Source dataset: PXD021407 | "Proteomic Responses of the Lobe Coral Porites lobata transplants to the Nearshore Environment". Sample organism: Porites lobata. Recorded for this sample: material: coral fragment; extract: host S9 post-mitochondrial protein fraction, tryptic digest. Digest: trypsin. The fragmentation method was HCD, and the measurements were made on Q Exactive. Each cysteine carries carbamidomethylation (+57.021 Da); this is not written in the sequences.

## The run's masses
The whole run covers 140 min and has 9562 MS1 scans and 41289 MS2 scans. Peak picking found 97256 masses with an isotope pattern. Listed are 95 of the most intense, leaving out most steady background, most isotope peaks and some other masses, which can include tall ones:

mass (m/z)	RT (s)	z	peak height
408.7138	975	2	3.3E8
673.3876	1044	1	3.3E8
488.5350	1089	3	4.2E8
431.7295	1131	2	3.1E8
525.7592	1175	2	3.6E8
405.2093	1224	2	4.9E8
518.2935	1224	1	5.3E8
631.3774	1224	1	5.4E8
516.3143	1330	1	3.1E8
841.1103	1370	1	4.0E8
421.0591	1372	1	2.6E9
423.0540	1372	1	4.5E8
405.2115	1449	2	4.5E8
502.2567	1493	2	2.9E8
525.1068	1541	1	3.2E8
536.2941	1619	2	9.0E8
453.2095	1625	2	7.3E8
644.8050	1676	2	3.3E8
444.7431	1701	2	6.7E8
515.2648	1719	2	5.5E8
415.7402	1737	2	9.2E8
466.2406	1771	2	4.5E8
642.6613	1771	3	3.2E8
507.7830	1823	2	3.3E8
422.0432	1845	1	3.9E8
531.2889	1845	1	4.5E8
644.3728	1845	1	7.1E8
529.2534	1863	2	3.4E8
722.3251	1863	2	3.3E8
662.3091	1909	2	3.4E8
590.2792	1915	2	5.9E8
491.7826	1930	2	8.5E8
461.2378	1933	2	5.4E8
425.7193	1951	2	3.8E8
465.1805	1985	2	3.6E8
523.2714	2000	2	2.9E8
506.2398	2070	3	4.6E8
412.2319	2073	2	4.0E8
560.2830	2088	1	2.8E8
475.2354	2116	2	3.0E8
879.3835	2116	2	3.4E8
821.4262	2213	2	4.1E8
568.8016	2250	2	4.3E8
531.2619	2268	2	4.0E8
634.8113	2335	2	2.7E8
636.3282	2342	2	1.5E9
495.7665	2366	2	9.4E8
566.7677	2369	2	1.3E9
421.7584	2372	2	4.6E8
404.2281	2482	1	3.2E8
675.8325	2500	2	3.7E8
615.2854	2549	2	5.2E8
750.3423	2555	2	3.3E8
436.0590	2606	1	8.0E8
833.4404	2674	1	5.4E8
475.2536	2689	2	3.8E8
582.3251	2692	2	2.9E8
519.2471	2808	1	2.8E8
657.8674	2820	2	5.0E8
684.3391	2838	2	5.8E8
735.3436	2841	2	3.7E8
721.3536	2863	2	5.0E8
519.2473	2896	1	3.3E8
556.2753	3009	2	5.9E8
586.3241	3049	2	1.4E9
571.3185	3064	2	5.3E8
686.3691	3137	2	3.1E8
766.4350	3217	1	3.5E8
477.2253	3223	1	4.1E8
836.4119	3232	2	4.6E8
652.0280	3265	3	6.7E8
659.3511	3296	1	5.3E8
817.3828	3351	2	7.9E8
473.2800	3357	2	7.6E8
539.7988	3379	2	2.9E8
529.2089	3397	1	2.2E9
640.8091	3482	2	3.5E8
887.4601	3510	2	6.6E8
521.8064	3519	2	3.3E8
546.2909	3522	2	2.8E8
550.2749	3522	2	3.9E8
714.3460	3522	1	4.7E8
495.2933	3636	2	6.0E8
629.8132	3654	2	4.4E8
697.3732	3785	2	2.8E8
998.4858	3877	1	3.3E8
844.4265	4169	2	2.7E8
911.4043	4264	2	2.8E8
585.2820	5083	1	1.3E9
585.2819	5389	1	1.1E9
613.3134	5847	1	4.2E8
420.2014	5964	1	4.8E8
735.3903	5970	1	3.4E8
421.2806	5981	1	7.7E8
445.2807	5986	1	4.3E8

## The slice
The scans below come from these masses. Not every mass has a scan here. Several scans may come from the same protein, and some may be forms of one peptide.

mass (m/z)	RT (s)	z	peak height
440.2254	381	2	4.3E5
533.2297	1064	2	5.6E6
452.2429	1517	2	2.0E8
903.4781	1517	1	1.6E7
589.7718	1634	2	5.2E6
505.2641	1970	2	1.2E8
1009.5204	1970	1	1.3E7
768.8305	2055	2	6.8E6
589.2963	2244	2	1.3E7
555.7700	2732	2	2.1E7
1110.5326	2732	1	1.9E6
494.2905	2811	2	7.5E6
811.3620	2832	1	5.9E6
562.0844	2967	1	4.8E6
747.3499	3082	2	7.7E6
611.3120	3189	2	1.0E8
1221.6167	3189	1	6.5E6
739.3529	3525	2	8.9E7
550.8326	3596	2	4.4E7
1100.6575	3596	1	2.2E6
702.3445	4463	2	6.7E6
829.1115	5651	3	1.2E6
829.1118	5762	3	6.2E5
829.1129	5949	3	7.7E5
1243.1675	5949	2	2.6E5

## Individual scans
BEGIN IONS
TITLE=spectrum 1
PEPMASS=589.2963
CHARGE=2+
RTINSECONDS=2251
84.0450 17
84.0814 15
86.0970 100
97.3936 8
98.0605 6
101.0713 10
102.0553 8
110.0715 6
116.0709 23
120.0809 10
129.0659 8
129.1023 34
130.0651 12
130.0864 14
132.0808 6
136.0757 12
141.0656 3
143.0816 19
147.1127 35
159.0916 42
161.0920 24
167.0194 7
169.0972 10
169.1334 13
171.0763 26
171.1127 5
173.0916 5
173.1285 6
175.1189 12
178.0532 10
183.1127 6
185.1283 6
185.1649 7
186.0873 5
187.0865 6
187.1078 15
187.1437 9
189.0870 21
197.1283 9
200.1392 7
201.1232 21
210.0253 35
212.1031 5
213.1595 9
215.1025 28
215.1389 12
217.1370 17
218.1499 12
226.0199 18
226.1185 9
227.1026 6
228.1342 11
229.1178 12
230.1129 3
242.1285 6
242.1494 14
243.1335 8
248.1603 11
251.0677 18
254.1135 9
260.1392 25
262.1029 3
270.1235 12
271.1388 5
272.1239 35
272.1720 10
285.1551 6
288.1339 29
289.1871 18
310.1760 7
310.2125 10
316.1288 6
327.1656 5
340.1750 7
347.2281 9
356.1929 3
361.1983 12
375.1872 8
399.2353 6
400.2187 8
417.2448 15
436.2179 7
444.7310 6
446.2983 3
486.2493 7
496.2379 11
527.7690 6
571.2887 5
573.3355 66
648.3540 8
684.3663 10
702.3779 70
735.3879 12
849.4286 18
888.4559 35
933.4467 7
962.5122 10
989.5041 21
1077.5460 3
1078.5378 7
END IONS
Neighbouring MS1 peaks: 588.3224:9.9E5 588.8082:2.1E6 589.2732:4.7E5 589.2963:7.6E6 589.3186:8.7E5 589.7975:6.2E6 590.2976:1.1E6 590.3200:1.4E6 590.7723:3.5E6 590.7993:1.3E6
Match: STTWEGVQAAK
Match confidence: high, 99%
Peak annotations: 702.3779 (y7), 573.3355 (y6), 159.0916 (W immonium), 147.1127 (y1), 888.4559 (y8), 272.1239 (b3-H2O), 129.1023 (y1-H2O), 171.0763 (b2-H2O), 161.0920 (a2), 189.0870 (b2), 201.1232 (y2-NH3), 989.5041 (y9), 289.1871 (y3), 84.0450 (E-H2O immonium), 417.2448 (y4), 84.0814 (K-NH3 immonium), 130.0864 (y1-NH3), 218.1499 (y2), 101.0713 (Q immonium), 684.3663 (y7-H2O), 102.0553 (E immonium), 400.2187 (y4-NH3), 486.2493 (y9-H2O++), 436.2179 (y8-NH3++), 200.1392 (y2-H2O), 285.1551 (internal GVQ), 399.2353 (y4-H2O), 444.7310 (y8++), 271.1388 (internal QAA), 356.1929 (internal GVQA)

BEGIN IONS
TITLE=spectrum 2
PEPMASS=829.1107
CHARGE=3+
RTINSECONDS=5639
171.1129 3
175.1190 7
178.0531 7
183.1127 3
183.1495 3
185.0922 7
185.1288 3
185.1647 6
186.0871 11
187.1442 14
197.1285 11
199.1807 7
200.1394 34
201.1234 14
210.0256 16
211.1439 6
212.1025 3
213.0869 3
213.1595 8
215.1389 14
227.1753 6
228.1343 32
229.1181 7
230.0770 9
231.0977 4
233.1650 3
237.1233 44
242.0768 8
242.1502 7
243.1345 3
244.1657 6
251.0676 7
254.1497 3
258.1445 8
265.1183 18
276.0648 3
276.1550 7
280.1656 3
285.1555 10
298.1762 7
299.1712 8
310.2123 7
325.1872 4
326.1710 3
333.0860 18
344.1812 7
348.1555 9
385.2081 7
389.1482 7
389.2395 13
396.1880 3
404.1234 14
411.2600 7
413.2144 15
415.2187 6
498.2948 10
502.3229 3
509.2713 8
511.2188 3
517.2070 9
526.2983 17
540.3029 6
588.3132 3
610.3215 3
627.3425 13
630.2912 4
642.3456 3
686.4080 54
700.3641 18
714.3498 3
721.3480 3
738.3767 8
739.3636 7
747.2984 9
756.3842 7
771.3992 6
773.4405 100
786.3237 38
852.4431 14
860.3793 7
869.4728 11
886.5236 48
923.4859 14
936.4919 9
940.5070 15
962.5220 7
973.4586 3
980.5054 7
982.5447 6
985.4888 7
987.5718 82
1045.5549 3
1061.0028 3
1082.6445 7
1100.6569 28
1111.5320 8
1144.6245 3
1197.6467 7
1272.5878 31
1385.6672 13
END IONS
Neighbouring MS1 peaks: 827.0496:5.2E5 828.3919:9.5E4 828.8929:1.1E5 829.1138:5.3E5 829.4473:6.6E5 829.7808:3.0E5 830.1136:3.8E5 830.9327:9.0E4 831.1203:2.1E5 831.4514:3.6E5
Match: NLGQITELAGCDLLTISPSLLEK
Match confidence: high, 99%
Peak annotations: 773.4405 (y7), 987.5718 (y9), 686.4080 (y6), 886.5236 (y8), 200.1394 (a2), 228.1343 (b2), 1272.5878 (b12), 1100.6569 (y10), 333.0860 (internal GCD), 526.2983 (b5), 940.5070 (b9), 413.2144 (b4), 215.1389 (internal IT), 201.1234 (internal IS), 404.1234 (internal AGCD), 187.1442 (internal IT-CO), 852.4431 (b8-NH3), 923.4859 (b9-NH3), 389.2395 (y3), 627.3425 (b6), 1385.6672 (b13), 197.1285 (internal IT-H2O), 869.4728 (b8), 186.0871 (internal GQ), 285.1555 (b3), 509.2713 (b5-NH3), 299.1712 (internal LGQ), 258.1445 (y2-H2O), 738.3767 (b7-H2O), 276.1550 (y2), 185.0922 (internal SP), 229.1181 (internal DL), 756.3842 (b7), 344.1812 (internal ITE), 199.1807 (internal LL-CO), 385.2081 (internal ISPS), 242.1502 (internal QI), 411.2600 (internal PSLL), 1082.6445 (y10-H2O), 389.1482 (internal CDL), 298.1762 (internal ISP), 739.3636 (b7-NH3), 540.3029 (internal PSLLE), 415.2187 (internal TELA), 227.1753 (internal LL), 231.0977 (internal TE), 183.1127 (internal IS-H2O), 326.1710 (internal ITE-H2O), 280.1656 (internal ISP-H2O), 276.0648 (internal CD), 610.3215 (b6-NH3), 171.1129 (internal LG), 396.1880 (b4-NH3), 243.1345 (internal EL), 502.3229 (y4), 213.0869 (internal TE-H2O), 185.1288 (internal LA)

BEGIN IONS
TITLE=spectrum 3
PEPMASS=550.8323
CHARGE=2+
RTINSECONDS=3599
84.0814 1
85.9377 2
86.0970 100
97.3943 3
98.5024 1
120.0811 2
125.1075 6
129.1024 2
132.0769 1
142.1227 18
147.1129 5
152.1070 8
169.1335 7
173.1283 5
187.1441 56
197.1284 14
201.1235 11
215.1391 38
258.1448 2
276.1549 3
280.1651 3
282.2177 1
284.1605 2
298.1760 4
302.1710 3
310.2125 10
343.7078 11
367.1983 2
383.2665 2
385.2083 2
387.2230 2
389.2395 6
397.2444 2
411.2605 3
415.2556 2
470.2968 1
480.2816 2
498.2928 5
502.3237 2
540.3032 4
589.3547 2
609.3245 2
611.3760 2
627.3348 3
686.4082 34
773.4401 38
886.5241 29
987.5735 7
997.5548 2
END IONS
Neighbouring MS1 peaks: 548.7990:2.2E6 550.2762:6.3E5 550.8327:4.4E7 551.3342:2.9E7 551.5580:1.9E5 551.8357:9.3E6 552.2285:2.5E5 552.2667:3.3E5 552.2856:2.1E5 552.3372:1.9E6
Compared with scan 2, this peptide measures about 1384.66 Da lighter. Recurring here: scan 2's y2, y3, y4, y6, y7, y8 and y9.
Match: LTISPSLLEK
Match confidence: high, 99%
Peak annotations: 86.0970 (L/I immonium), 187.1441 (a2), 773.4401 (y7), 215.1391 (b2), 686.4082 (y6), 886.5241 (y8), 197.1284 (b2-H2O), 201.1235 (internal IS), 343.7078 (y6++), 310.2125 (b3-H2O), 987.5735 (y9), 389.2395 (y3), 173.1283 (internal IS-CO), 147.1129 (y1), 298.1760 (internal ISP), 540.3032 (internal PSLLE), 411.2605 (internal PSLL), 276.1549 (y2), 280.1651 (internal ISP-H2O), 302.1710 (internal TIS), 129.1024 (y1-H2O), 589.3547 (y5), 258.1448 (y2-H2O), 502.3237 (y4), 385.2083 (internal ISPS), 284.1605 (internal TIS-H2O), 415.2556 (b4), 387.2230 (y7++), 397.2444 (b4-H2O), 84.0814 (K-NH3 immonium)

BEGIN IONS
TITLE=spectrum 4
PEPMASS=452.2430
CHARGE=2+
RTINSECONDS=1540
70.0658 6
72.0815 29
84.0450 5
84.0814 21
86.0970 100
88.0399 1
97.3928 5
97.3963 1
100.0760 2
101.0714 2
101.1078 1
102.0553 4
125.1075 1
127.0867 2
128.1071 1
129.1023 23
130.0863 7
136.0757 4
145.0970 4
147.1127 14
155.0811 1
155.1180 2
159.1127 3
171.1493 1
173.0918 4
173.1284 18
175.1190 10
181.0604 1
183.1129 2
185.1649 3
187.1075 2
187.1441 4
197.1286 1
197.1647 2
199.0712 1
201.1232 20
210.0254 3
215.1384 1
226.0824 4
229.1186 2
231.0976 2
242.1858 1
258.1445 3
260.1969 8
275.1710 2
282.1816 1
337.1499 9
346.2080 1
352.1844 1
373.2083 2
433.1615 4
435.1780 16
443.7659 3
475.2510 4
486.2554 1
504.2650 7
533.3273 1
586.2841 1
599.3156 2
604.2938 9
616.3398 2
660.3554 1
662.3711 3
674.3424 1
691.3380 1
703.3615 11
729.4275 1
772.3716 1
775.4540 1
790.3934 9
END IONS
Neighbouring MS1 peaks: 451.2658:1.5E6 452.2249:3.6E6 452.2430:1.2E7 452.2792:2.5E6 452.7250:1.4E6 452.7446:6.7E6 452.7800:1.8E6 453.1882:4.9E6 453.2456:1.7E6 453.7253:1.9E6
Match: LSVEEAQK
Match confidence: high, 99%
Peak annotations: 86.0970 (L/I immonium), 72.0815 (V immonium), 129.1023 (y1-H2O), 84.0814 (K-NH3 immonium), 201.1232 (b2), 173.1284 (a2), 147.1127 (y1), 703.3615 (y6), 790.3934 (y7), 604.2938 (y5), 130.0863 (y1-NH3), 84.0450 (E-H2O immonium), 475.2510 (y4), 102.0553 (E immonium), 258.1445 (y2-NH3), 159.1127 (internal SV-CO), 187.1075 (internal SV), 101.0714 (Q immonium), 183.1129 (b2-H2O), 229.1186 (internal VE), 275.1710 (y2), 101.1078 (K immonium), 346.2080 (y3), 586.2841 (y5-H2O), 282.1816 (b3-H2O), 352.1844 (y6++)

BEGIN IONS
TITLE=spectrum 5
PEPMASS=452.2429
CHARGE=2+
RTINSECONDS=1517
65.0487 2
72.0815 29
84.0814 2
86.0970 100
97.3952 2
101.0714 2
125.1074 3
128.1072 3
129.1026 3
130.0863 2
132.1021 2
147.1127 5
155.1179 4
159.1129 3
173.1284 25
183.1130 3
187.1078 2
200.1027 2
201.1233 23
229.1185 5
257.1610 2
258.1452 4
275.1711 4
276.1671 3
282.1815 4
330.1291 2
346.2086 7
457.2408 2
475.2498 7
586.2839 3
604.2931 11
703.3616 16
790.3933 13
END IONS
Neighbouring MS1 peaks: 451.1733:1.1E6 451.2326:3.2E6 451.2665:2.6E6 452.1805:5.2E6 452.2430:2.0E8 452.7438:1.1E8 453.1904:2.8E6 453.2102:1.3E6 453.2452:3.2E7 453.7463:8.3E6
The same precursor as scan 4 and at about the same time. The peaks in common include that scan's b2, y1, y2, y3, y4, y5, y6 and y7.
Match: LSVEEAQK
Match confidence: high, 99%
Peak annotations: 86.0970 (L/I immonium), 72.0815 (V immonium), 173.1284 (a2), 201.1233 (b2), 703.3616 (y6), 790.3933 (y7), 604.2931 (y5), 346.2086 (y3), 475.2498 (y4), 147.1127 (y1), 229.1185 (internal VE), 282.1815 (b3-H2O), 275.1711 (y2), 258.1452 (y2-NH3), 129.1026 (y1-H2O), 183.1130 (b2-H2O), 159.1129 (internal SV-CO), 586.2839 (y5-H2O), 187.1078 (internal SV), 130.0863 (y1-NH3), 257.1610 (y2-H2O), 200.1027 (internal AQ), 457.2408 (y4-H2O), 101.0714 (Q immonium), 84.0814 (K-NH3 immonium), 330.1291 (internal EEA)

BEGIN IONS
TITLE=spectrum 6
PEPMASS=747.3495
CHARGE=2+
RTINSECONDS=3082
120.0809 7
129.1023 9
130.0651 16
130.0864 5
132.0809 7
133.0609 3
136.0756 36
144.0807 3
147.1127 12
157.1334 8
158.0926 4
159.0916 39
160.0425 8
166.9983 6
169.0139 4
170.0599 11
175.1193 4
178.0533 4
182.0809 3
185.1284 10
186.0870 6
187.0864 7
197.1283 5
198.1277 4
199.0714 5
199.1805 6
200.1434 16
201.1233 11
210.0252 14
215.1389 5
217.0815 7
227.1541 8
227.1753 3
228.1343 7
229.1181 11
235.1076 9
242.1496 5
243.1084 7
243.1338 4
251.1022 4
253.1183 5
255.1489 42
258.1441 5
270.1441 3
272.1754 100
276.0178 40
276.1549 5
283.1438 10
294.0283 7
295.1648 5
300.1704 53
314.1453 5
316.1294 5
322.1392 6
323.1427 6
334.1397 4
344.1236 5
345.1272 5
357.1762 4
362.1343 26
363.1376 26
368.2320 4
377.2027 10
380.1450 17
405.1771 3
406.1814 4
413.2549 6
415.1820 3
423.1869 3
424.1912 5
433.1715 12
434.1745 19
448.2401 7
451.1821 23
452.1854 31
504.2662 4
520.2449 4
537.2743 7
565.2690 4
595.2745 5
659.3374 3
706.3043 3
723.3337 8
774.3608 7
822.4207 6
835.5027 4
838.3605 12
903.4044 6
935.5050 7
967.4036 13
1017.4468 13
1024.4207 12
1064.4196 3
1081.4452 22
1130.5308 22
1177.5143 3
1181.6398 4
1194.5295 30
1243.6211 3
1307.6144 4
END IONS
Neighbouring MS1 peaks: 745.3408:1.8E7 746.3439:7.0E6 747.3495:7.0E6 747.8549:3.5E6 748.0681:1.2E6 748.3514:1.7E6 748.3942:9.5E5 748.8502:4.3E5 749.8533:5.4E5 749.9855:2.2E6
Match: WLLNEDQM(ox)ATEK
Match confidence: high, 99%
Peak annotations: 272.1754 (a2), 300.1704 (b2), 159.0916 (W immonium), 1194.5295 (y10), 1081.4452 (y9), 1130.5308 (y10-CH4SO), 967.4036 (y8), 1017.4468 (y9-CH4SO), 147.1127 (y1), 838.3605 (y7), 377.2027 (y3), 129.1023 (y1-H2O), 723.3337 (y6), 448.2401 (y4), 774.3608 (y7-CH4SO), 903.4044 (y8-CH4SO), 413.2549 (b3), 595.2745 (y5), 258.1441 (y2-H2O), 276.1549 (y2), 130.0864 (y1-NH3), 1307.6144 (y11), 357.1762 (internal LNE), 706.3043 (y6-NH3), 1064.4196 (y9-NH3), 659.3374 (y6-CH4SO), 1243.6211 (y11-CH4SO)
Looks chimeric with: NAGAFVIGTTSTEVK (2+), giving 186.0870 (b2), 243.1084 (b3), 314.1453 (b4), 822.4207 (y8), 935.5050 (y9), 1181.6398 (y11)

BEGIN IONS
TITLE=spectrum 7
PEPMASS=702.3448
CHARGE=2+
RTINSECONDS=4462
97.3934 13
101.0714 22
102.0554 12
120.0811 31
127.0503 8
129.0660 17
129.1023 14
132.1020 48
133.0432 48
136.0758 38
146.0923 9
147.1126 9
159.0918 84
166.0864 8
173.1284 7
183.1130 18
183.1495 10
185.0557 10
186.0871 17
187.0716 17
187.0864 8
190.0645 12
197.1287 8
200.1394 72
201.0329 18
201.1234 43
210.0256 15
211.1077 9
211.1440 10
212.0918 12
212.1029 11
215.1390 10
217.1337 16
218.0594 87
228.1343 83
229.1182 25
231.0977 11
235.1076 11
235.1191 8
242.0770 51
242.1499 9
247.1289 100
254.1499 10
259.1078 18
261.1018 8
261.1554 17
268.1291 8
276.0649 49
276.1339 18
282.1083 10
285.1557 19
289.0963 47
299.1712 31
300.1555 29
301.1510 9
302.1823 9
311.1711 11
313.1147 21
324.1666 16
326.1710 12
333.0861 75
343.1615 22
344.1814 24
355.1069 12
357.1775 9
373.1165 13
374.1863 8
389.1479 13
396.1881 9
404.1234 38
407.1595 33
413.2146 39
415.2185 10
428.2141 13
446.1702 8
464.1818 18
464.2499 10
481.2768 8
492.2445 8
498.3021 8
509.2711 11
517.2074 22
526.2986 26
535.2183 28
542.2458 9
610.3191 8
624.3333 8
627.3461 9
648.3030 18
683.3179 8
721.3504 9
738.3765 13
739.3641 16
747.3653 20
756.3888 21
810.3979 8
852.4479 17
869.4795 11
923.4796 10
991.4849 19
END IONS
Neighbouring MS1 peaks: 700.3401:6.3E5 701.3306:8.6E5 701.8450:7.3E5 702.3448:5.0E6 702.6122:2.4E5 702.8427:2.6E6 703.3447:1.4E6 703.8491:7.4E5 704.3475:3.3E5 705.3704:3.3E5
Relative to scan 2, this peptide measures about 1081.64 Da lighter. Shared peaks include scan 2's b2, b3, b4, b5, b6, b7 and b8.
Match: NLGQITELAGCDL
Match confidence: high, 99%
Peak annotations: 247.1289 (y2), 228.1343 (b2), 333.0861 (internal GCD), 200.1394 (a2), 132.1020 (y1), 133.0432 (C(cam) immonium), 289.0963 (internal AGC), 413.2146 (b4), 404.1234 (internal AGCD), 407.1595 (y3), 299.1712 (internal LGQ), 535.2183 (y5), 526.2986 (b5), 229.1182 (y2-H2O), 344.1814 (internal ITE), 101.0714 (Q immonium), 517.2074 (y5-H2O), 756.3888 (b7), 991.4849 (y9), 285.1557 (b3), 648.3030 (y6), 464.1818 (y4), 852.4479 (b8-NH3), 739.3641 (b7-NH3), 389.1479 (y3-H2O), 738.3765 (b7-H2O), 326.1710 (internal ITE-H2O), 102.0554 (E immonium), 509.2711 (b5-NH3), 869.4795 (b8), 923.4796 (b9-NH3), 415.2185 (internal TELA), 396.1881 (b4-NH3), 627.3461 (b6), 242.1499 (internal LAG), 211.1077 (b2-NH3), 498.3021 (a5), 610.3191 (b6-NH3), 446.1702 (y4-H2O), 268.1291 (b3-NH3)

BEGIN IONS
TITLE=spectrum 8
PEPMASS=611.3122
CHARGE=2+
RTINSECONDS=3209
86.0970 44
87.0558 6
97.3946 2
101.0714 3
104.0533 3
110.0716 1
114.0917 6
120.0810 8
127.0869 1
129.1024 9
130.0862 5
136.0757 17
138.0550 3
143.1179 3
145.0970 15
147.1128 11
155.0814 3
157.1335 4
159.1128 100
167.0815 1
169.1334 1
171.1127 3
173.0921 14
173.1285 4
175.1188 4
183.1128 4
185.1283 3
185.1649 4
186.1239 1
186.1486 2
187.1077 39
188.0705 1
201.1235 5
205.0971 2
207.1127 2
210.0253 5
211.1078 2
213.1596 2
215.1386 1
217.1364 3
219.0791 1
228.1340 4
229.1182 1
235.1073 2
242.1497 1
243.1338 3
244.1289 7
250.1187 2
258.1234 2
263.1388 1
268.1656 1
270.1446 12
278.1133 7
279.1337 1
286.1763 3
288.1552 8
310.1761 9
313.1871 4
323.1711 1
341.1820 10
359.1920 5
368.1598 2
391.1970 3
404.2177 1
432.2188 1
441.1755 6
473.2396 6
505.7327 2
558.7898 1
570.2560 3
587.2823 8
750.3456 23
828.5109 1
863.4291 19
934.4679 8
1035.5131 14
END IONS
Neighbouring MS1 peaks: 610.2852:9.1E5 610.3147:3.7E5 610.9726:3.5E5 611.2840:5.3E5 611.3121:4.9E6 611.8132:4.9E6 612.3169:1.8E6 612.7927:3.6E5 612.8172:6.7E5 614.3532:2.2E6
Match: SVTAIYNYYK
Match confidence: high, 99%
Peak annotations: 159.1128 (a2), 86.0970 (L/I immonium), 187.1077 (b2), 750.3456 (y5), 863.4291 (y6), 136.0757 (Y immonium), 145.0970 (internal TA-CO), 1035.5131 (y8), 173.0921 (internal TA), 270.1446 (b3-H2O), 147.1128 (y1), 341.1820 (b4-H2O), 129.1024 (y1-H2O), 310.1761 (y2), 288.1552 (b3), 587.2823 (y4), 934.4679 (y7), 278.1133 (internal YN), 473.2396 (y3), 87.0558 (N immonium), 441.1755 (internal YNY), 201.1235 (internal VT), 359.1920 (b4), 130.0862 (y1-NH3), 157.1335 (internal AI-CO), 173.1285 (internal VT-CO), 183.1128 (internal VT-H2O), 391.1970 (internal IYN), 286.1763 (internal TAI), 155.0814 (internal TA-H2O), 185.1283 (internal AI), 570.2560 (y4-NH3), 250.1187 (internal YN-CO), 432.2188 (y6++), 558.7898 (y9-H2O++), 268.1656 (internal TAI-H2O)

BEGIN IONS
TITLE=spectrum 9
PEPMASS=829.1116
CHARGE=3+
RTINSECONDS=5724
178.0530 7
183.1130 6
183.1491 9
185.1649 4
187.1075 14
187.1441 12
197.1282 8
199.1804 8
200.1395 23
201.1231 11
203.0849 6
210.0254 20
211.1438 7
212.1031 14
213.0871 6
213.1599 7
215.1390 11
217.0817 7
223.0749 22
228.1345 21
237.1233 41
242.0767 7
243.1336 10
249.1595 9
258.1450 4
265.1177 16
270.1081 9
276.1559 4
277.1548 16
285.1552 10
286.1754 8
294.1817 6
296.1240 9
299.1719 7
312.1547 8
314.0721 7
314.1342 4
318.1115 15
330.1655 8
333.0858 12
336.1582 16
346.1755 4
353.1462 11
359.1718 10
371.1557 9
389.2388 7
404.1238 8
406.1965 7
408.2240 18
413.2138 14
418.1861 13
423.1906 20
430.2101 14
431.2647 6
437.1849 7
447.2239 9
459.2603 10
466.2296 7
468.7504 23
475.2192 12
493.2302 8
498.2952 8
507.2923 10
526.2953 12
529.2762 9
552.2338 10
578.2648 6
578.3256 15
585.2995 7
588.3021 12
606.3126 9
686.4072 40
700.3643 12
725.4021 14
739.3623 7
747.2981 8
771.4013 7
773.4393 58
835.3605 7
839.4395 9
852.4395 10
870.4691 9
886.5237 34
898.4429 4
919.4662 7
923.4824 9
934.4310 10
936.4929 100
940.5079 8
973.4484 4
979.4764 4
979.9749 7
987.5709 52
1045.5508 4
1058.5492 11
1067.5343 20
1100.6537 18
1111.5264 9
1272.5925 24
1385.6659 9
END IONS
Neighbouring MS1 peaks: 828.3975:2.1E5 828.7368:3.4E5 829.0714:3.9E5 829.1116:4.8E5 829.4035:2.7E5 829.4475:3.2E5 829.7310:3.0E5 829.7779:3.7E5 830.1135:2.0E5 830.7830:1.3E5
The same precursor as scan 2. Recurring here: scan 2's b13, y2, y3, y6, y7, y8, y9 and y10.
Match: NLGQITELAGCDLLTISPSLLEK
Match confidence: high, 99%
Peak annotations: 773.4393 (y7), 987.5709 (y9), 686.4072 (y6), 886.5237 (y8), 1272.5925 (b12), 200.1395 (a2), 228.1345 (b2), 1100.6537 (y10), 413.2138 (b4), 333.0858 (internal GCD), 526.2953 (b5), 852.4395 (b8-NH3), 285.1552 (b3), 923.4824 (b9-NH3), 1385.6659 (b13), 286.1754 (y5-H2O++), 940.5079 (b9), 404.1238 (internal AGCD), 299.1719 (internal LGQ), 389.2388 (y3), 739.3623 (b7-NH3), 258.1450 (y2-H2O), 276.1559 (y2)

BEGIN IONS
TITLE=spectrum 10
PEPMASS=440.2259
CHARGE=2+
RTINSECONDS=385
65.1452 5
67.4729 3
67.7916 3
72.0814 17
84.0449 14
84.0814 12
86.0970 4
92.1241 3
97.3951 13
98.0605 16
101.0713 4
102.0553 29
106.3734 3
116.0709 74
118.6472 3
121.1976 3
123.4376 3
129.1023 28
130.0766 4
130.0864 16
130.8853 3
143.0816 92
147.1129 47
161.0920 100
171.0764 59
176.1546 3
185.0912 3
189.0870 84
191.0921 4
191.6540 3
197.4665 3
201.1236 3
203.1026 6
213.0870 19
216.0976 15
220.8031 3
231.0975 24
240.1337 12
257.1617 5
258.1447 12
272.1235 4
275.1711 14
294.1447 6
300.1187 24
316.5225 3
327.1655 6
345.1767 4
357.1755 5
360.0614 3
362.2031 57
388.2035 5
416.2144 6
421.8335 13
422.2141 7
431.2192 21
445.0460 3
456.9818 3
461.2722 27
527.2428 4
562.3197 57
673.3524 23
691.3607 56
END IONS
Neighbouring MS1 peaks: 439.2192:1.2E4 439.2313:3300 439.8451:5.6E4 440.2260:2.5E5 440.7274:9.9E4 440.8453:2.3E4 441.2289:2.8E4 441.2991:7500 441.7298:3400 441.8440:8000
Match: STETVSQK
Match confidence: high, 98%
Peak annotations: 161.0920 (a2), 189.0870 (b2), 171.0764 (b2-H2O), 562.3197 (y5), 362.2031 (y3), 691.3607 (y6), 147.1129 (y1), 102.0553 (E immonium), 129.1023 (y1-H2O), 461.2722 (y4), 300.1187 (b3-H2O), 231.0975 (internal TE), 673.3524 (y6-H2O), 431.2192 (precursor-H2O++), 213.0870 (internal TE-H2O), 72.0814 (V immonium), 130.0864 (y1-NH3), 216.0976 (internal SQ), 84.0449 (E-H2O immonium), 275.1711 (y2), 258.1447 (y2-NH3), 84.0814 (K-NH3 immonium), 203.1026 (internal TE-CO), 416.2144 (internal TVSQ), 257.1617 (y2-H2O), 101.0713 (Q immonium), 345.1767 (y3-NH3), 201.1236 (internal TV)

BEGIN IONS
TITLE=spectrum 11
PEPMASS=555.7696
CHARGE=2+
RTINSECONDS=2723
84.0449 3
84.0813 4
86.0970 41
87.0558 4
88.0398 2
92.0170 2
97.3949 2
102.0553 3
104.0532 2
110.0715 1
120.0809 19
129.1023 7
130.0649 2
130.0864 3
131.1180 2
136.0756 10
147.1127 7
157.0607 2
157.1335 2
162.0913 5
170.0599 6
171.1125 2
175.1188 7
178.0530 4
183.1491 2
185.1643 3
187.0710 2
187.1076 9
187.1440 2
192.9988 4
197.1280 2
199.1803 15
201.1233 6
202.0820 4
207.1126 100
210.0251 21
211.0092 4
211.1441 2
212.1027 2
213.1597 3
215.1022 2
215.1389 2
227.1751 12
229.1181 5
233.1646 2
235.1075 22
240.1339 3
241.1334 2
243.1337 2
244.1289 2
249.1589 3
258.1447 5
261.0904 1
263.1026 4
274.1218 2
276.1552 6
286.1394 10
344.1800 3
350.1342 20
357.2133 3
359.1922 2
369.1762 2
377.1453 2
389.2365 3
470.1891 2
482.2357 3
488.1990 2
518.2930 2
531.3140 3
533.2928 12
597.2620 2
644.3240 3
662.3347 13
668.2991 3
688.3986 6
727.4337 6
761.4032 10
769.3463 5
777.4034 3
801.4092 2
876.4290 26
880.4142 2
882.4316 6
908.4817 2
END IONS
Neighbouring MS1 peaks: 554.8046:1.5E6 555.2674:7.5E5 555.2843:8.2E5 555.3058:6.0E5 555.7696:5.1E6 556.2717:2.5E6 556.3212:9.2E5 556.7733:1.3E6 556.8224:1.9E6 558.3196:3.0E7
Match: SFDVEGSIEK
Match confidence: high, 99%
Peak annotations: 207.1126 (a2), 86.0970 (L/I immonium), 876.4290 (y8), 235.1075 (b2), 350.1342 (b3), 120.0809 (F immonium), 662.3347 (y6), 533.2928 (y5), 761.4032 (y7), 286.1394 (internal VEG), 187.1076 (internal DV-CO), 147.1127 (y1), 129.1023 (y1-H2O), 276.1552 (y2), 201.1233 (internal SI), 229.1181 (internal VE), 258.1447 (y2-H2O), 84.0813 (K-NH3 immonium), 263.1026 (internal FD), 644.3240 (y6-H2O), 389.2365 (y3), 84.0449 (E-H2O immonium), 130.0864 (y1-NH3), 102.0553 (E immonium), 215.1389 (internal IE-CO), 187.0710 (internal EG), 243.1337 (internal IE), 88.0398 (D immonium), 215.1022 (internal DV)

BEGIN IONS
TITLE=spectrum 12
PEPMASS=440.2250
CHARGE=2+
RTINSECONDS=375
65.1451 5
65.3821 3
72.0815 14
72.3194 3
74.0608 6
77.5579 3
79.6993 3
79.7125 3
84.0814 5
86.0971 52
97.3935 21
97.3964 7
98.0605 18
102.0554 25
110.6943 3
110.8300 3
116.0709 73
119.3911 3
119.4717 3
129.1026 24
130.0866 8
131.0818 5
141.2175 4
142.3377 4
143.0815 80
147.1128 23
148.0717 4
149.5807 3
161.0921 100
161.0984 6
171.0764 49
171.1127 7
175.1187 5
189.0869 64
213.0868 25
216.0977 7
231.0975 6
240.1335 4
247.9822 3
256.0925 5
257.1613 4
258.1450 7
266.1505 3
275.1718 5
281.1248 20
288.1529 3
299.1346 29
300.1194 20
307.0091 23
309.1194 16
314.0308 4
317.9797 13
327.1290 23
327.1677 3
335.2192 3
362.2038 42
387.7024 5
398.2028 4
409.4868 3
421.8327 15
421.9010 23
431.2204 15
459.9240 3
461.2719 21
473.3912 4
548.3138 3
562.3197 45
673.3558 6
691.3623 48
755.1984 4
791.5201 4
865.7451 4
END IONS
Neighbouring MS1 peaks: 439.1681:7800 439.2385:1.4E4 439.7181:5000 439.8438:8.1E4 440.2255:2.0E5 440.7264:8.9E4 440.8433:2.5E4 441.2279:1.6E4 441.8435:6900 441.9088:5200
Same precursor as scan 10 and at about the same time. The peaks in common include scan 10's b2, y1, y2, y3, y4, y5 and y6.
Match: STETVSQK
Match confidence: high, 98%
Peak annotations: 161.0921 (a2), 189.0869 (b2), 171.0764 (b2-H2O), 691.3623 (y6), 562.3197 (y5), 362.2038 (y3), 102.0554 (E immonium), 213.0868 (internal TE-H2O), 129.1026 (y1-H2O), 147.1128 (y1), 461.2719 (y4), 300.1194 (b3-H2O), 431.2204 (precursor-H2O++), 72.0815 (V immonium), 130.0866 (y1-NH3), 258.1450 (y2-NH3), 216.0977 (internal SQ), 74.0608 (T immonium), 231.0975 (internal TE), 673.3558 (y6-H2O), 84.0814 (K-NH3 immonium), 275.1718 (y2), 387.7024 (y7-H2O++), 257.1613 (y2-H2O), 288.1529 (internal TVS)

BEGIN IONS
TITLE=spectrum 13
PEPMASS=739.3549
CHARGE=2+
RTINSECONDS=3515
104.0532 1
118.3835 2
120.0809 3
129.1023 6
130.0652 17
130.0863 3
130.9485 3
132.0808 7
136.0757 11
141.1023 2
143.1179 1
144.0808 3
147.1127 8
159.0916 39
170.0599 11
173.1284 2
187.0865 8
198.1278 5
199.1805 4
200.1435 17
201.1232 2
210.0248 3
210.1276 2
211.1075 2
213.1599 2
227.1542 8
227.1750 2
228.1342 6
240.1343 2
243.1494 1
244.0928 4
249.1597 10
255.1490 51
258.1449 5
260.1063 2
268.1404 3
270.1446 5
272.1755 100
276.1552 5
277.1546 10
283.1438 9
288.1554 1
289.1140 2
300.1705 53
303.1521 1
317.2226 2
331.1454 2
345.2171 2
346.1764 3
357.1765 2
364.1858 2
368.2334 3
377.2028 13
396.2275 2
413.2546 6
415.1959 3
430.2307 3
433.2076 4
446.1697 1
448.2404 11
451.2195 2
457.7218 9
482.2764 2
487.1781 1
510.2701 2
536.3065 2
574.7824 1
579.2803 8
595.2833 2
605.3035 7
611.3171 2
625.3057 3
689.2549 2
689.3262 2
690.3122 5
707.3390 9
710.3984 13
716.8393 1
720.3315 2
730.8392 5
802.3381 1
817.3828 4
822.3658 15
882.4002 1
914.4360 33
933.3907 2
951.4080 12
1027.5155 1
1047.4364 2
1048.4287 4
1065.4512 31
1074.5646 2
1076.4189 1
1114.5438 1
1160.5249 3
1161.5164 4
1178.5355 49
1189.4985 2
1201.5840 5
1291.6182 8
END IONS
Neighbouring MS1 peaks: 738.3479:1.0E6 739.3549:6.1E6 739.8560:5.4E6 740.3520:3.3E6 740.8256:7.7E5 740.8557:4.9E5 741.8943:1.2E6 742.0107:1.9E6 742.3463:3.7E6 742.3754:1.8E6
Relative to scan 6, this peptide measures about 15.99 Da lighter. Shared peaks include that scan's b2, b3, y1, y2, y3 and y4. Shifted by that mass: that scan's y5 to 579.2803, y6 to 707.3390, y7 to 822.3658, y8 to 951.4080, y9 to 1065.4512.
Match: WLLNEDQMATEK
Match confidence: high, 99%
Peak annotations: 272.1755 (a2), 300.1705 (b2), 1178.5355 (y10), 159.0916 (W immonium), 1065.4512 (y9), 822.3658 (y7), 377.2028 (y3), 951.4080 (y8), 448.2404 (y4), 707.3390 (y6), 579.2803 (y5), 1291.6182 (y11), 147.1127 (y1), 413.2546 (b3), 129.1023 (y1-H2O), 228.1342 (internal LN), 276.1552 (y2), 690.3122 (y6-NH3), 258.1449 (y2-H2O), 730.8392 (precursor-NH3++), 199.1805 (internal LL-CO), 1048.4287 (y9-NH3), 244.0928 (internal NE), 1161.5164 (y10-NH3), 130.0863 (y1-NH3), 1160.5249 (y10-H2O), 430.2307 (y4-H2O), 227.1750 (internal LL), 510.2701 (b4-NH3), 933.3907 (y8-H2O), 357.1765 (internal LNE), 689.3262 (y6-H2O), 331.1454 (internal QMA), 1047.4364 (y9-H2O), 260.1063 (internal QM), 446.1697 (internal DQMA), 882.4002 (b7-NH3), 487.1781 (internal NEDQ), 104.0532 (M immonium)

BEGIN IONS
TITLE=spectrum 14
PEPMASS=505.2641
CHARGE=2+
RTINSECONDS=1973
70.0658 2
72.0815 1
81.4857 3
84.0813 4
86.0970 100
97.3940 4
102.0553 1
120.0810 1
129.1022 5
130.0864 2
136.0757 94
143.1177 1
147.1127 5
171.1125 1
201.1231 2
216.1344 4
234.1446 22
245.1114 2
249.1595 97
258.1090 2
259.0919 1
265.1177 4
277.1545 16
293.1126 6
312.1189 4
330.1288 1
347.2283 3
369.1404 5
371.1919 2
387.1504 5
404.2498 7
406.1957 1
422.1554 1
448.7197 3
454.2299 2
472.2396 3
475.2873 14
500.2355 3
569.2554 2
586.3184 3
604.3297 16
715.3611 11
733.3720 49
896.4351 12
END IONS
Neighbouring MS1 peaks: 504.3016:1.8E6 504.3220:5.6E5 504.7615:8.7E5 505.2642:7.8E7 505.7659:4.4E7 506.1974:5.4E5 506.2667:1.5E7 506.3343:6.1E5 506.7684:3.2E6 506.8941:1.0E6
Match: LYEEAGISK
Match confidence: high, 99%
Peak annotations: 86.0970 (L/I immonium), 249.1595 (a2), 136.0757 (Y immonium), 733.3720 (y7), 234.1446 (y2), 604.3297 (y6), 277.1545 (b2), 475.2873 (y5), 896.4351 (y8), 715.3611 (y7-H2O), 404.2498 (y4), 293.1126 (internal YE), 147.1127 (y1), 387.1504 (internal EEAG), 129.1022 (y1-H2O), 265.1177 (internal YE-CO), 84.0813 (K-NH3 immonium), 312.1189 (internal EEA-H2O), 216.1344 (y2-H2O), 347.2283 (y3), 448.7197 (y8++), 586.3184 (y6-H2O), 201.1231 (internal IS), 130.0864 (y1-NH3), 371.1919 (internal EAGI), 258.1090 (internal EAG), 102.0553 (E immonium), 422.1554 (internal YEE), 259.0919 (internal EE), 330.1288 (internal EEA), 143.1177 (internal GI-CO), 171.1125 (internal GI), 406.1957 (b3)

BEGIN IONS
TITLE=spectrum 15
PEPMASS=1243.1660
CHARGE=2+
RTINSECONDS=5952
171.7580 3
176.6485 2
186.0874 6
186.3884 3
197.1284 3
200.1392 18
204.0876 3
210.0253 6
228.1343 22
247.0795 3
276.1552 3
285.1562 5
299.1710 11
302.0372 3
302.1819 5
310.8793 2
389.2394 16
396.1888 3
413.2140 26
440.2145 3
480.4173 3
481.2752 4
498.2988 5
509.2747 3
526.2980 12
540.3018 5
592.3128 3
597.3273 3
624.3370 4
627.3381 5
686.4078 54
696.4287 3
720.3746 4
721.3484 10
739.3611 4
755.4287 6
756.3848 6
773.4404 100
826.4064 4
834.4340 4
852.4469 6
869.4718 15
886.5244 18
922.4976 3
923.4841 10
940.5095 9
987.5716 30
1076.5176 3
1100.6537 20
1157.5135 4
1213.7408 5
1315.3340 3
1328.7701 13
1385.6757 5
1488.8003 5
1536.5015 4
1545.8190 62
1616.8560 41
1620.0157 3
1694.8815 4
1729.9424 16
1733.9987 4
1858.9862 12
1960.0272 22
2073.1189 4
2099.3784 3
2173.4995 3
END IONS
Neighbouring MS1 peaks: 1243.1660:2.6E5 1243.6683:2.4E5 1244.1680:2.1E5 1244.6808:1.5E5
Same neutral mass as scan 9, at another charge, but 4 min later. The peaks in common include scan 9's b13, y2, y3, y6, y7, y8, y9 and y10.
Match: NLGQITELAGCDLLTISPSLLEK
Match confidence: high, 99%
Peak annotations: 773.4404 (y7), 1545.8190 (y14), 686.4078 (y6), 1616.8560 (y15), 987.5716 (y9), 413.2140 (b4), 1960.0272 (y18), 228.1343 (b2), 1100.6537 (y10), 886.5244 (y8), 200.1392 (a2), 389.2394 (y3), 1729.9424 (y16), 869.4718 (b8), 1328.7701 (y12), 526.2980 (b5), 1858.9862 (y17), 299.1710 (internal LGQ), 923.4841 (b9-NH3), 940.5095 (b9), 186.0874 (internal GQ), 756.3848 (b7), 852.4469 (b8-NH3), 755.4287 (y7-H2O), 1213.7408 (y11), 285.1562 (b3), 1488.8003 (y13), 1385.6757 (b13), 540.3018 (internal PSLLE), 1694.8815 (b16-H2O), 739.3611 (b7-NH3), 2073.1189 (y19), 396.1888 (b4-NH3), 509.2747 (b5-NH3), 922.4976 (b9-H2O), 276.1552 (y2)

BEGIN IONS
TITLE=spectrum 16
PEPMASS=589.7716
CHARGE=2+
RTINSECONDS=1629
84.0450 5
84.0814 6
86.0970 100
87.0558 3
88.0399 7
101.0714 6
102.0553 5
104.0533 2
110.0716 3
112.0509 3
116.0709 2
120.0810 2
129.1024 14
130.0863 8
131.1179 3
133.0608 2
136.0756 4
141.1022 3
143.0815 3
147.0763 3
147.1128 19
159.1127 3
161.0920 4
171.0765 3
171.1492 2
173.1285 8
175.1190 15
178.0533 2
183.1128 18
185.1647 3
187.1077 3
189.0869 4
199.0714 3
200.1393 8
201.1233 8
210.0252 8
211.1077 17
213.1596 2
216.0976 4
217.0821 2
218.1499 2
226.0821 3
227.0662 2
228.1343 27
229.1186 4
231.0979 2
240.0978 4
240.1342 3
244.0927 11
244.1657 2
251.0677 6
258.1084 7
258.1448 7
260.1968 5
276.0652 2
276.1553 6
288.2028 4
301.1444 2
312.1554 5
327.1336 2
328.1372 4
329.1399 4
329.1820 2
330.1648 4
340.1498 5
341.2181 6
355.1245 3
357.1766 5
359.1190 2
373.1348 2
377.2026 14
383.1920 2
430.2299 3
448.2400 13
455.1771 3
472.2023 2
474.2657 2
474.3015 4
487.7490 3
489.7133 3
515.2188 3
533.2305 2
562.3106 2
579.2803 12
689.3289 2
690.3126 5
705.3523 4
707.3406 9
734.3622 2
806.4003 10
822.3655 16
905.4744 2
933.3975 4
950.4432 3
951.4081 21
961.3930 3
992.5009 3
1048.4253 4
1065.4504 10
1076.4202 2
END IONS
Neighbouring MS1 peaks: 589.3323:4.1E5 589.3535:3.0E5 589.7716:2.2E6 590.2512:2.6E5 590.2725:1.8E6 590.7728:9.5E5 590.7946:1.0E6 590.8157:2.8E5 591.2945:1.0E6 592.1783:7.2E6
Against scan 13, this peptide measures about 299.17 Da lighter. Shared peaks include that scan's y2, y3, y4, y5, y6, y7, y8 and y9.
Match: LNEDQMATEK
Match confidence: high, 99%
Peak annotations: 86.0970 (L/I immonium), 228.1343 (b2), 951.4081 (y8), 147.1128 (y1), 211.1077 (b2-NH3), 822.3655 (y7), 377.2026 (y3), 129.1024 (y1-H2O), 448.2400 (y4), 579.2803 (y5), 244.0927 (internal NE), 1065.4504 (y9), 707.3406 (y6), 200.1393 (a2), 130.0863 (y1-NH3), 88.0399 (D immonium), 258.1448 (y2-H2O), 84.0814 (K-NH3 immonium), 276.1553 (y2), 101.0714 (Q immonium), 357.1766 (b3), 102.0553 (E immonium), 84.0450 (E-H2O immonium), 690.3126 (y6-NH3), 340.1498 (b3-NH3), 216.0976 (internal NE-CO), 933.3975 (y8-H2O), 1048.4253 (y9-NH3), 87.0558 (N immonium), 430.2299 (y4-H2O), 226.0821 (internal NE-H2O), 455.1771 (b4-NH3), 355.1245 (internal EDQ-H2O), 329.1820 (a3), 689.3289 (y6-H2O), 533.2305 (y9++), 104.0533 (M immonium), 472.2023 (b4), 373.1348 (internal EDQ), 359.1190 (internal NED), 231.0979 (internal TE)

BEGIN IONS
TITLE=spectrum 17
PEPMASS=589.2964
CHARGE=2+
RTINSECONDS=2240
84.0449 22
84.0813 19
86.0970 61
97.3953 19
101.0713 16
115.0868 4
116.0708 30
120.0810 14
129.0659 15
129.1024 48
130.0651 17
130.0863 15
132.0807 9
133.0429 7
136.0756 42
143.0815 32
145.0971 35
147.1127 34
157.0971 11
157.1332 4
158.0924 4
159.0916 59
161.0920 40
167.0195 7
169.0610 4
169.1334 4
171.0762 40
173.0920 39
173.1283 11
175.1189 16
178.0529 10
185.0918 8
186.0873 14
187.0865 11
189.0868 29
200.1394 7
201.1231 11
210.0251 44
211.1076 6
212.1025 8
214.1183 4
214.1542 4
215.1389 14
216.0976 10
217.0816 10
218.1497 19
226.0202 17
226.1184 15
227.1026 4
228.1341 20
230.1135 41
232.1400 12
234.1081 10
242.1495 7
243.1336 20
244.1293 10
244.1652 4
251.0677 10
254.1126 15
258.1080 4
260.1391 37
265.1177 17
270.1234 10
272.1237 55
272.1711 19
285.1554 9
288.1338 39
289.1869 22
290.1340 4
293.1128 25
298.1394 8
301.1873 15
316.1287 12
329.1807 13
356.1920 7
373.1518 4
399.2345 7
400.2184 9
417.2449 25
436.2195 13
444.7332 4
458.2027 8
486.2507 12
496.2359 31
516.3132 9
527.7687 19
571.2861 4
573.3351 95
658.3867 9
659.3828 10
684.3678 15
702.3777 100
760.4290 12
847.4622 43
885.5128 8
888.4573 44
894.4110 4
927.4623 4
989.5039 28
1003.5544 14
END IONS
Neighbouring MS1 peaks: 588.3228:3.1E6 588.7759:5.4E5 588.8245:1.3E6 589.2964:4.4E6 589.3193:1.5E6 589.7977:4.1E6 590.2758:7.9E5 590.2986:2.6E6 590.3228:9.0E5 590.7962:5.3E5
Same precursor as scan 1 and at about the same time. Recurring here: that scan's y2, y3, y4, y6, y7, y8, y8++ and y9.
Match: STTWEGVQAAK
Match confidence: high, 99%
Peak annotations: 702.3777 (y7), 573.3351 (y6), 159.0916 (W immonium), 272.1237 (b3-H2O), 129.1024 (y1-H2O), 888.4573 (y8), 171.0762 (b2-H2O), 161.0920 (a2), 147.1127 (y1), 189.0868 (b2), 989.5039 (y9), 417.2449 (y4), 289.1869 (y3), 84.0449 (E-H2O immonium), 218.1497 (y2), 84.0813 (K-NH3 immonium), 101.0713 (Q immonium), 130.0863 (y1-NH3), 684.3678 (y7-H2O), 436.2195 (y8-NH3++), 486.2507 (y9-H2O++), 201.1231 (y2-NH3), 285.1554 (internal GVQ), 400.2184 (y4-NH3), 516.3132 (y5), 458.2027 (b4-H2O), 399.2345 (y4-H2O), 356.1920 (internal GVQA), 200.1394 (y2-H2O), 444.7332 (y8++), 373.1518 (internal WEG), 290.1340 (b3)

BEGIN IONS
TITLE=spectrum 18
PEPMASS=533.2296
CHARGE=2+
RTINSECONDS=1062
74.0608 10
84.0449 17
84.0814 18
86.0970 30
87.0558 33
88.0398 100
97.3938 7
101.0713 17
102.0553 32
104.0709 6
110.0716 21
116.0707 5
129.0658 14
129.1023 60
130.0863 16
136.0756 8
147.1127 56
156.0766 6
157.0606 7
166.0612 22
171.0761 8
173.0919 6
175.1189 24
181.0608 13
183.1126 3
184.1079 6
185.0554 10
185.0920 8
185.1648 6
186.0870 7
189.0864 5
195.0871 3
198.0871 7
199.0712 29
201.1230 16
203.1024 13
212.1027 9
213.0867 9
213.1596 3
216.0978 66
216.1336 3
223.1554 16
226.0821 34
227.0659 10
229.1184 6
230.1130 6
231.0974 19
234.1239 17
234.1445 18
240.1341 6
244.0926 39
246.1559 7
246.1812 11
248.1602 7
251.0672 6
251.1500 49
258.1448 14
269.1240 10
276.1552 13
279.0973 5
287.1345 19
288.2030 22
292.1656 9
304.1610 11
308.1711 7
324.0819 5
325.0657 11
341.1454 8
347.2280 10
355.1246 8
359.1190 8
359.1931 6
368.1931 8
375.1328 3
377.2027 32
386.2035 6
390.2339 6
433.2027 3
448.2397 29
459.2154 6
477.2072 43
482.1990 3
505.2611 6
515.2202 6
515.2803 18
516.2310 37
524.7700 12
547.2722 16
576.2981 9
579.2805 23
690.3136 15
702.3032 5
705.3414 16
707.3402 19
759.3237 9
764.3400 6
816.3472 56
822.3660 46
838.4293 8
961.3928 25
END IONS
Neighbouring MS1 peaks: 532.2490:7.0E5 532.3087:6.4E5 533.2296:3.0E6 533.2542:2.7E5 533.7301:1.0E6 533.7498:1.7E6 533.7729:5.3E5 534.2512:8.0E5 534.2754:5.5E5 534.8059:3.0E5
Compared with scan 16, the neutral mass is about 113.08 Da lighter. Shared peaks include scan 16's y1, y2, y3, y4, y5, y6 and y7. Moved by the same mass: scan 16's b3 to 244.0926 (b2 here), b4 to 359.1190 (b3 here).
Match: NEDQMATEK
Match confidence: high, 99%
Peak annotations: 88.0398 (D immonium), 216.0978 (a2), 129.1023 (y1-H2O), 147.1127 (y1), 822.3660 (y7), 244.0926 (b2), 226.0821 (b2-H2O), 87.0558 (a1), 102.0553 (E immonium), 377.2027 (y3), 448.2397 (y4), 579.2805 (y5), 707.3402 (y6), 84.0814 (K-NH3 immonium), 101.0713 (Q immonium), 84.0449 (E-H2O immonium), 130.0863 (y1-NH3), 690.3136 (y6-NH3), 258.1448 (y2-H2O), 276.1552 (y2), 74.0608 (T immonium), 227.0659 (b2-NH3), 359.1190 (b3), 359.1931 (y3-H2O), 375.1328 (internal DQM)

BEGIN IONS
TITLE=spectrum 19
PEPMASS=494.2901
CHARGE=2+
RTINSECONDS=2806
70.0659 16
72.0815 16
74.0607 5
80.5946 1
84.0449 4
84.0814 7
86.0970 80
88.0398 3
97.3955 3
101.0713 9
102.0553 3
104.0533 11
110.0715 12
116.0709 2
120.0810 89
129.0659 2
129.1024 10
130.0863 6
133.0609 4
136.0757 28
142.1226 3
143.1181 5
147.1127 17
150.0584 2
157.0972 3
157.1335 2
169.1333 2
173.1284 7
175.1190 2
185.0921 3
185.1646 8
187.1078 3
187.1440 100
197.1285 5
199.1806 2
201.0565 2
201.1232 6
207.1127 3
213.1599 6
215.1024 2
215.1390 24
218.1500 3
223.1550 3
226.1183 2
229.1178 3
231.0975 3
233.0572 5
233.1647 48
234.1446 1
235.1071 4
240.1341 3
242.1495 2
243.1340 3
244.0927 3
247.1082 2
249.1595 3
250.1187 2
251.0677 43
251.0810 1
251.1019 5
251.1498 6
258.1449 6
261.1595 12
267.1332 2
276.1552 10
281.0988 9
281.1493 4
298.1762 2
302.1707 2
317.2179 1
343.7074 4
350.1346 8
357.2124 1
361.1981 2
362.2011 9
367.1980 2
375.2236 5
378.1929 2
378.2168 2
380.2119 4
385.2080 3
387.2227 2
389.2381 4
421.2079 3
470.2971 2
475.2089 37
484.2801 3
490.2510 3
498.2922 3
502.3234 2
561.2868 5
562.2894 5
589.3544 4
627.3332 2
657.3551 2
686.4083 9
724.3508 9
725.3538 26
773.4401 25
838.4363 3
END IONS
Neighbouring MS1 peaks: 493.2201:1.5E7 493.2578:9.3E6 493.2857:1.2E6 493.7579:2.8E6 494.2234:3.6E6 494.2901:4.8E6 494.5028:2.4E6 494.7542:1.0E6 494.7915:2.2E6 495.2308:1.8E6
Relative to scan 3, this peptide measures about 113.08 Da lighter. Recurring here: that scan's y2, y3, y4, y5, y6, y6++, y7 and y7++. Moved by the same mass: scan 3's b4 to 302.1707 (b3 here).
Match: TISPSLLEK
Match confidence: high, 99%
Peak annotations: 187.1440 (a2), 86.0970 (L/I immonium), 773.4401 (y7), 215.1390 (b2), 147.1127 (y1), 70.0659 (P immonium), 129.1024 (y1-H2O), 276.1552 (y2), 686.4083 (y6), 84.0814 (K-NH3 immonium), 130.0863 (y1-NH3), 258.1449 (y2-H2O), 74.0607 (a1), 197.1285 (b2-H2O), 343.7074 (y6++), 389.2381 (y3), 84.0449 (E-H2O immonium), 589.3544 (y5), 102.0553 (E immonium), 385.2080 (internal ISPS), 302.1707 (b3), 298.1762 (internal ISP), 387.2227 (y7++), 502.3234 (y4), 378.2168 (y7-H2O++)

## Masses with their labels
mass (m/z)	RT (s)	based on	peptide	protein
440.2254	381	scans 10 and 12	STETVSQK	Transaldolase (A0ABN8MVQ3)
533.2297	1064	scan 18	NEDQMATEK	Transaldolase (A0ABN8MVQ3)
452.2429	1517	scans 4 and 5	LSVEEAQK	Transaldolase (A0ABN8MVQ3)
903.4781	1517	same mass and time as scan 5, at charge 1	LSVEEAQK	Transaldolase (A0ABN8MVQ3)
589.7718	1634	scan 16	LNEDQMATEK	Transaldolase (A0ABN8MVQ3)
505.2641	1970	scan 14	LYEEAGISK	Transaldolase (A0ABN8MVQ3)
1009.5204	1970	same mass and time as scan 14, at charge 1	LYEEAGISK	Transaldolase (A0ABN8MVQ3)
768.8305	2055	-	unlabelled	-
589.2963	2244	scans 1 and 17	STTWEGVQAAK	Transaldolase (A0ABN8MVQ3)
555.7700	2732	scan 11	SFDVEGSIEK	Transaldolase (A0ABN8MVQ3)
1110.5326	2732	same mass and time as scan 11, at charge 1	SFDVEGSIEK	Transaldolase (A0ABN8MVQ3)
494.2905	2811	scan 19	TISPSLLEK	Transaldolase (A0ABN8MVQ3)
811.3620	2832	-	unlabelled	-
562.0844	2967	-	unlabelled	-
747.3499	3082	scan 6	WLLNEDQM(ox)ATEK	Transaldolase (A0ABN8MVQ3)
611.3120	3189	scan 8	SVTAIYNYYK	Transaldolase (A0ABN8MVQ3)
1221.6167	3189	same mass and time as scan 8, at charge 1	SVTAIYNYYK	Transaldolase (A0ABN8MVQ3)
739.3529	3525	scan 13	WLLNEDQMATEK	Transaldolase (A0ABN8MVQ3)
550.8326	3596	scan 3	LTISPSLLEK	Transaldolase (A0ABN8MVQ3)
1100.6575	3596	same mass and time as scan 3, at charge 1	LTISPSLLEK	Transaldolase (A0ABN8MVQ3)
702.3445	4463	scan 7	NLGQITELAGCDL	Transaldolase (A0ABN8MVQ3)
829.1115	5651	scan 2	NLGQITELAGCDLLTISPSLLEK	Transaldolase (A0ABN8MVQ3)
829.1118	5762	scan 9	NLGQITELAGCDLLTISPSLLEK	Transaldolase (A0ABN8MVQ3)
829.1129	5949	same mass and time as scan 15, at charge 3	NLGQITELAGCDLLTISPSLLEK	Transaldolase (A0ABN8MVQ3)
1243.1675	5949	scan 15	NLGQITELAGCDLLTISPSLLEK	Transaldolase (A0ABN8MVQ3)

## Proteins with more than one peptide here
- Scans 1, 2, 3, 4, 5, 6, 7, 8, 9, 10, 11, 12, 13, 14, 15, 16, 17, 18 and 19: 13 peptides of Transaldolase (PLOB_00024972, A0ABN8MVQ3). These scans cover residues 102-111, 118-126, 134-144, 206-215, 230-252, 256-271 and 286-297 of its 322 residues.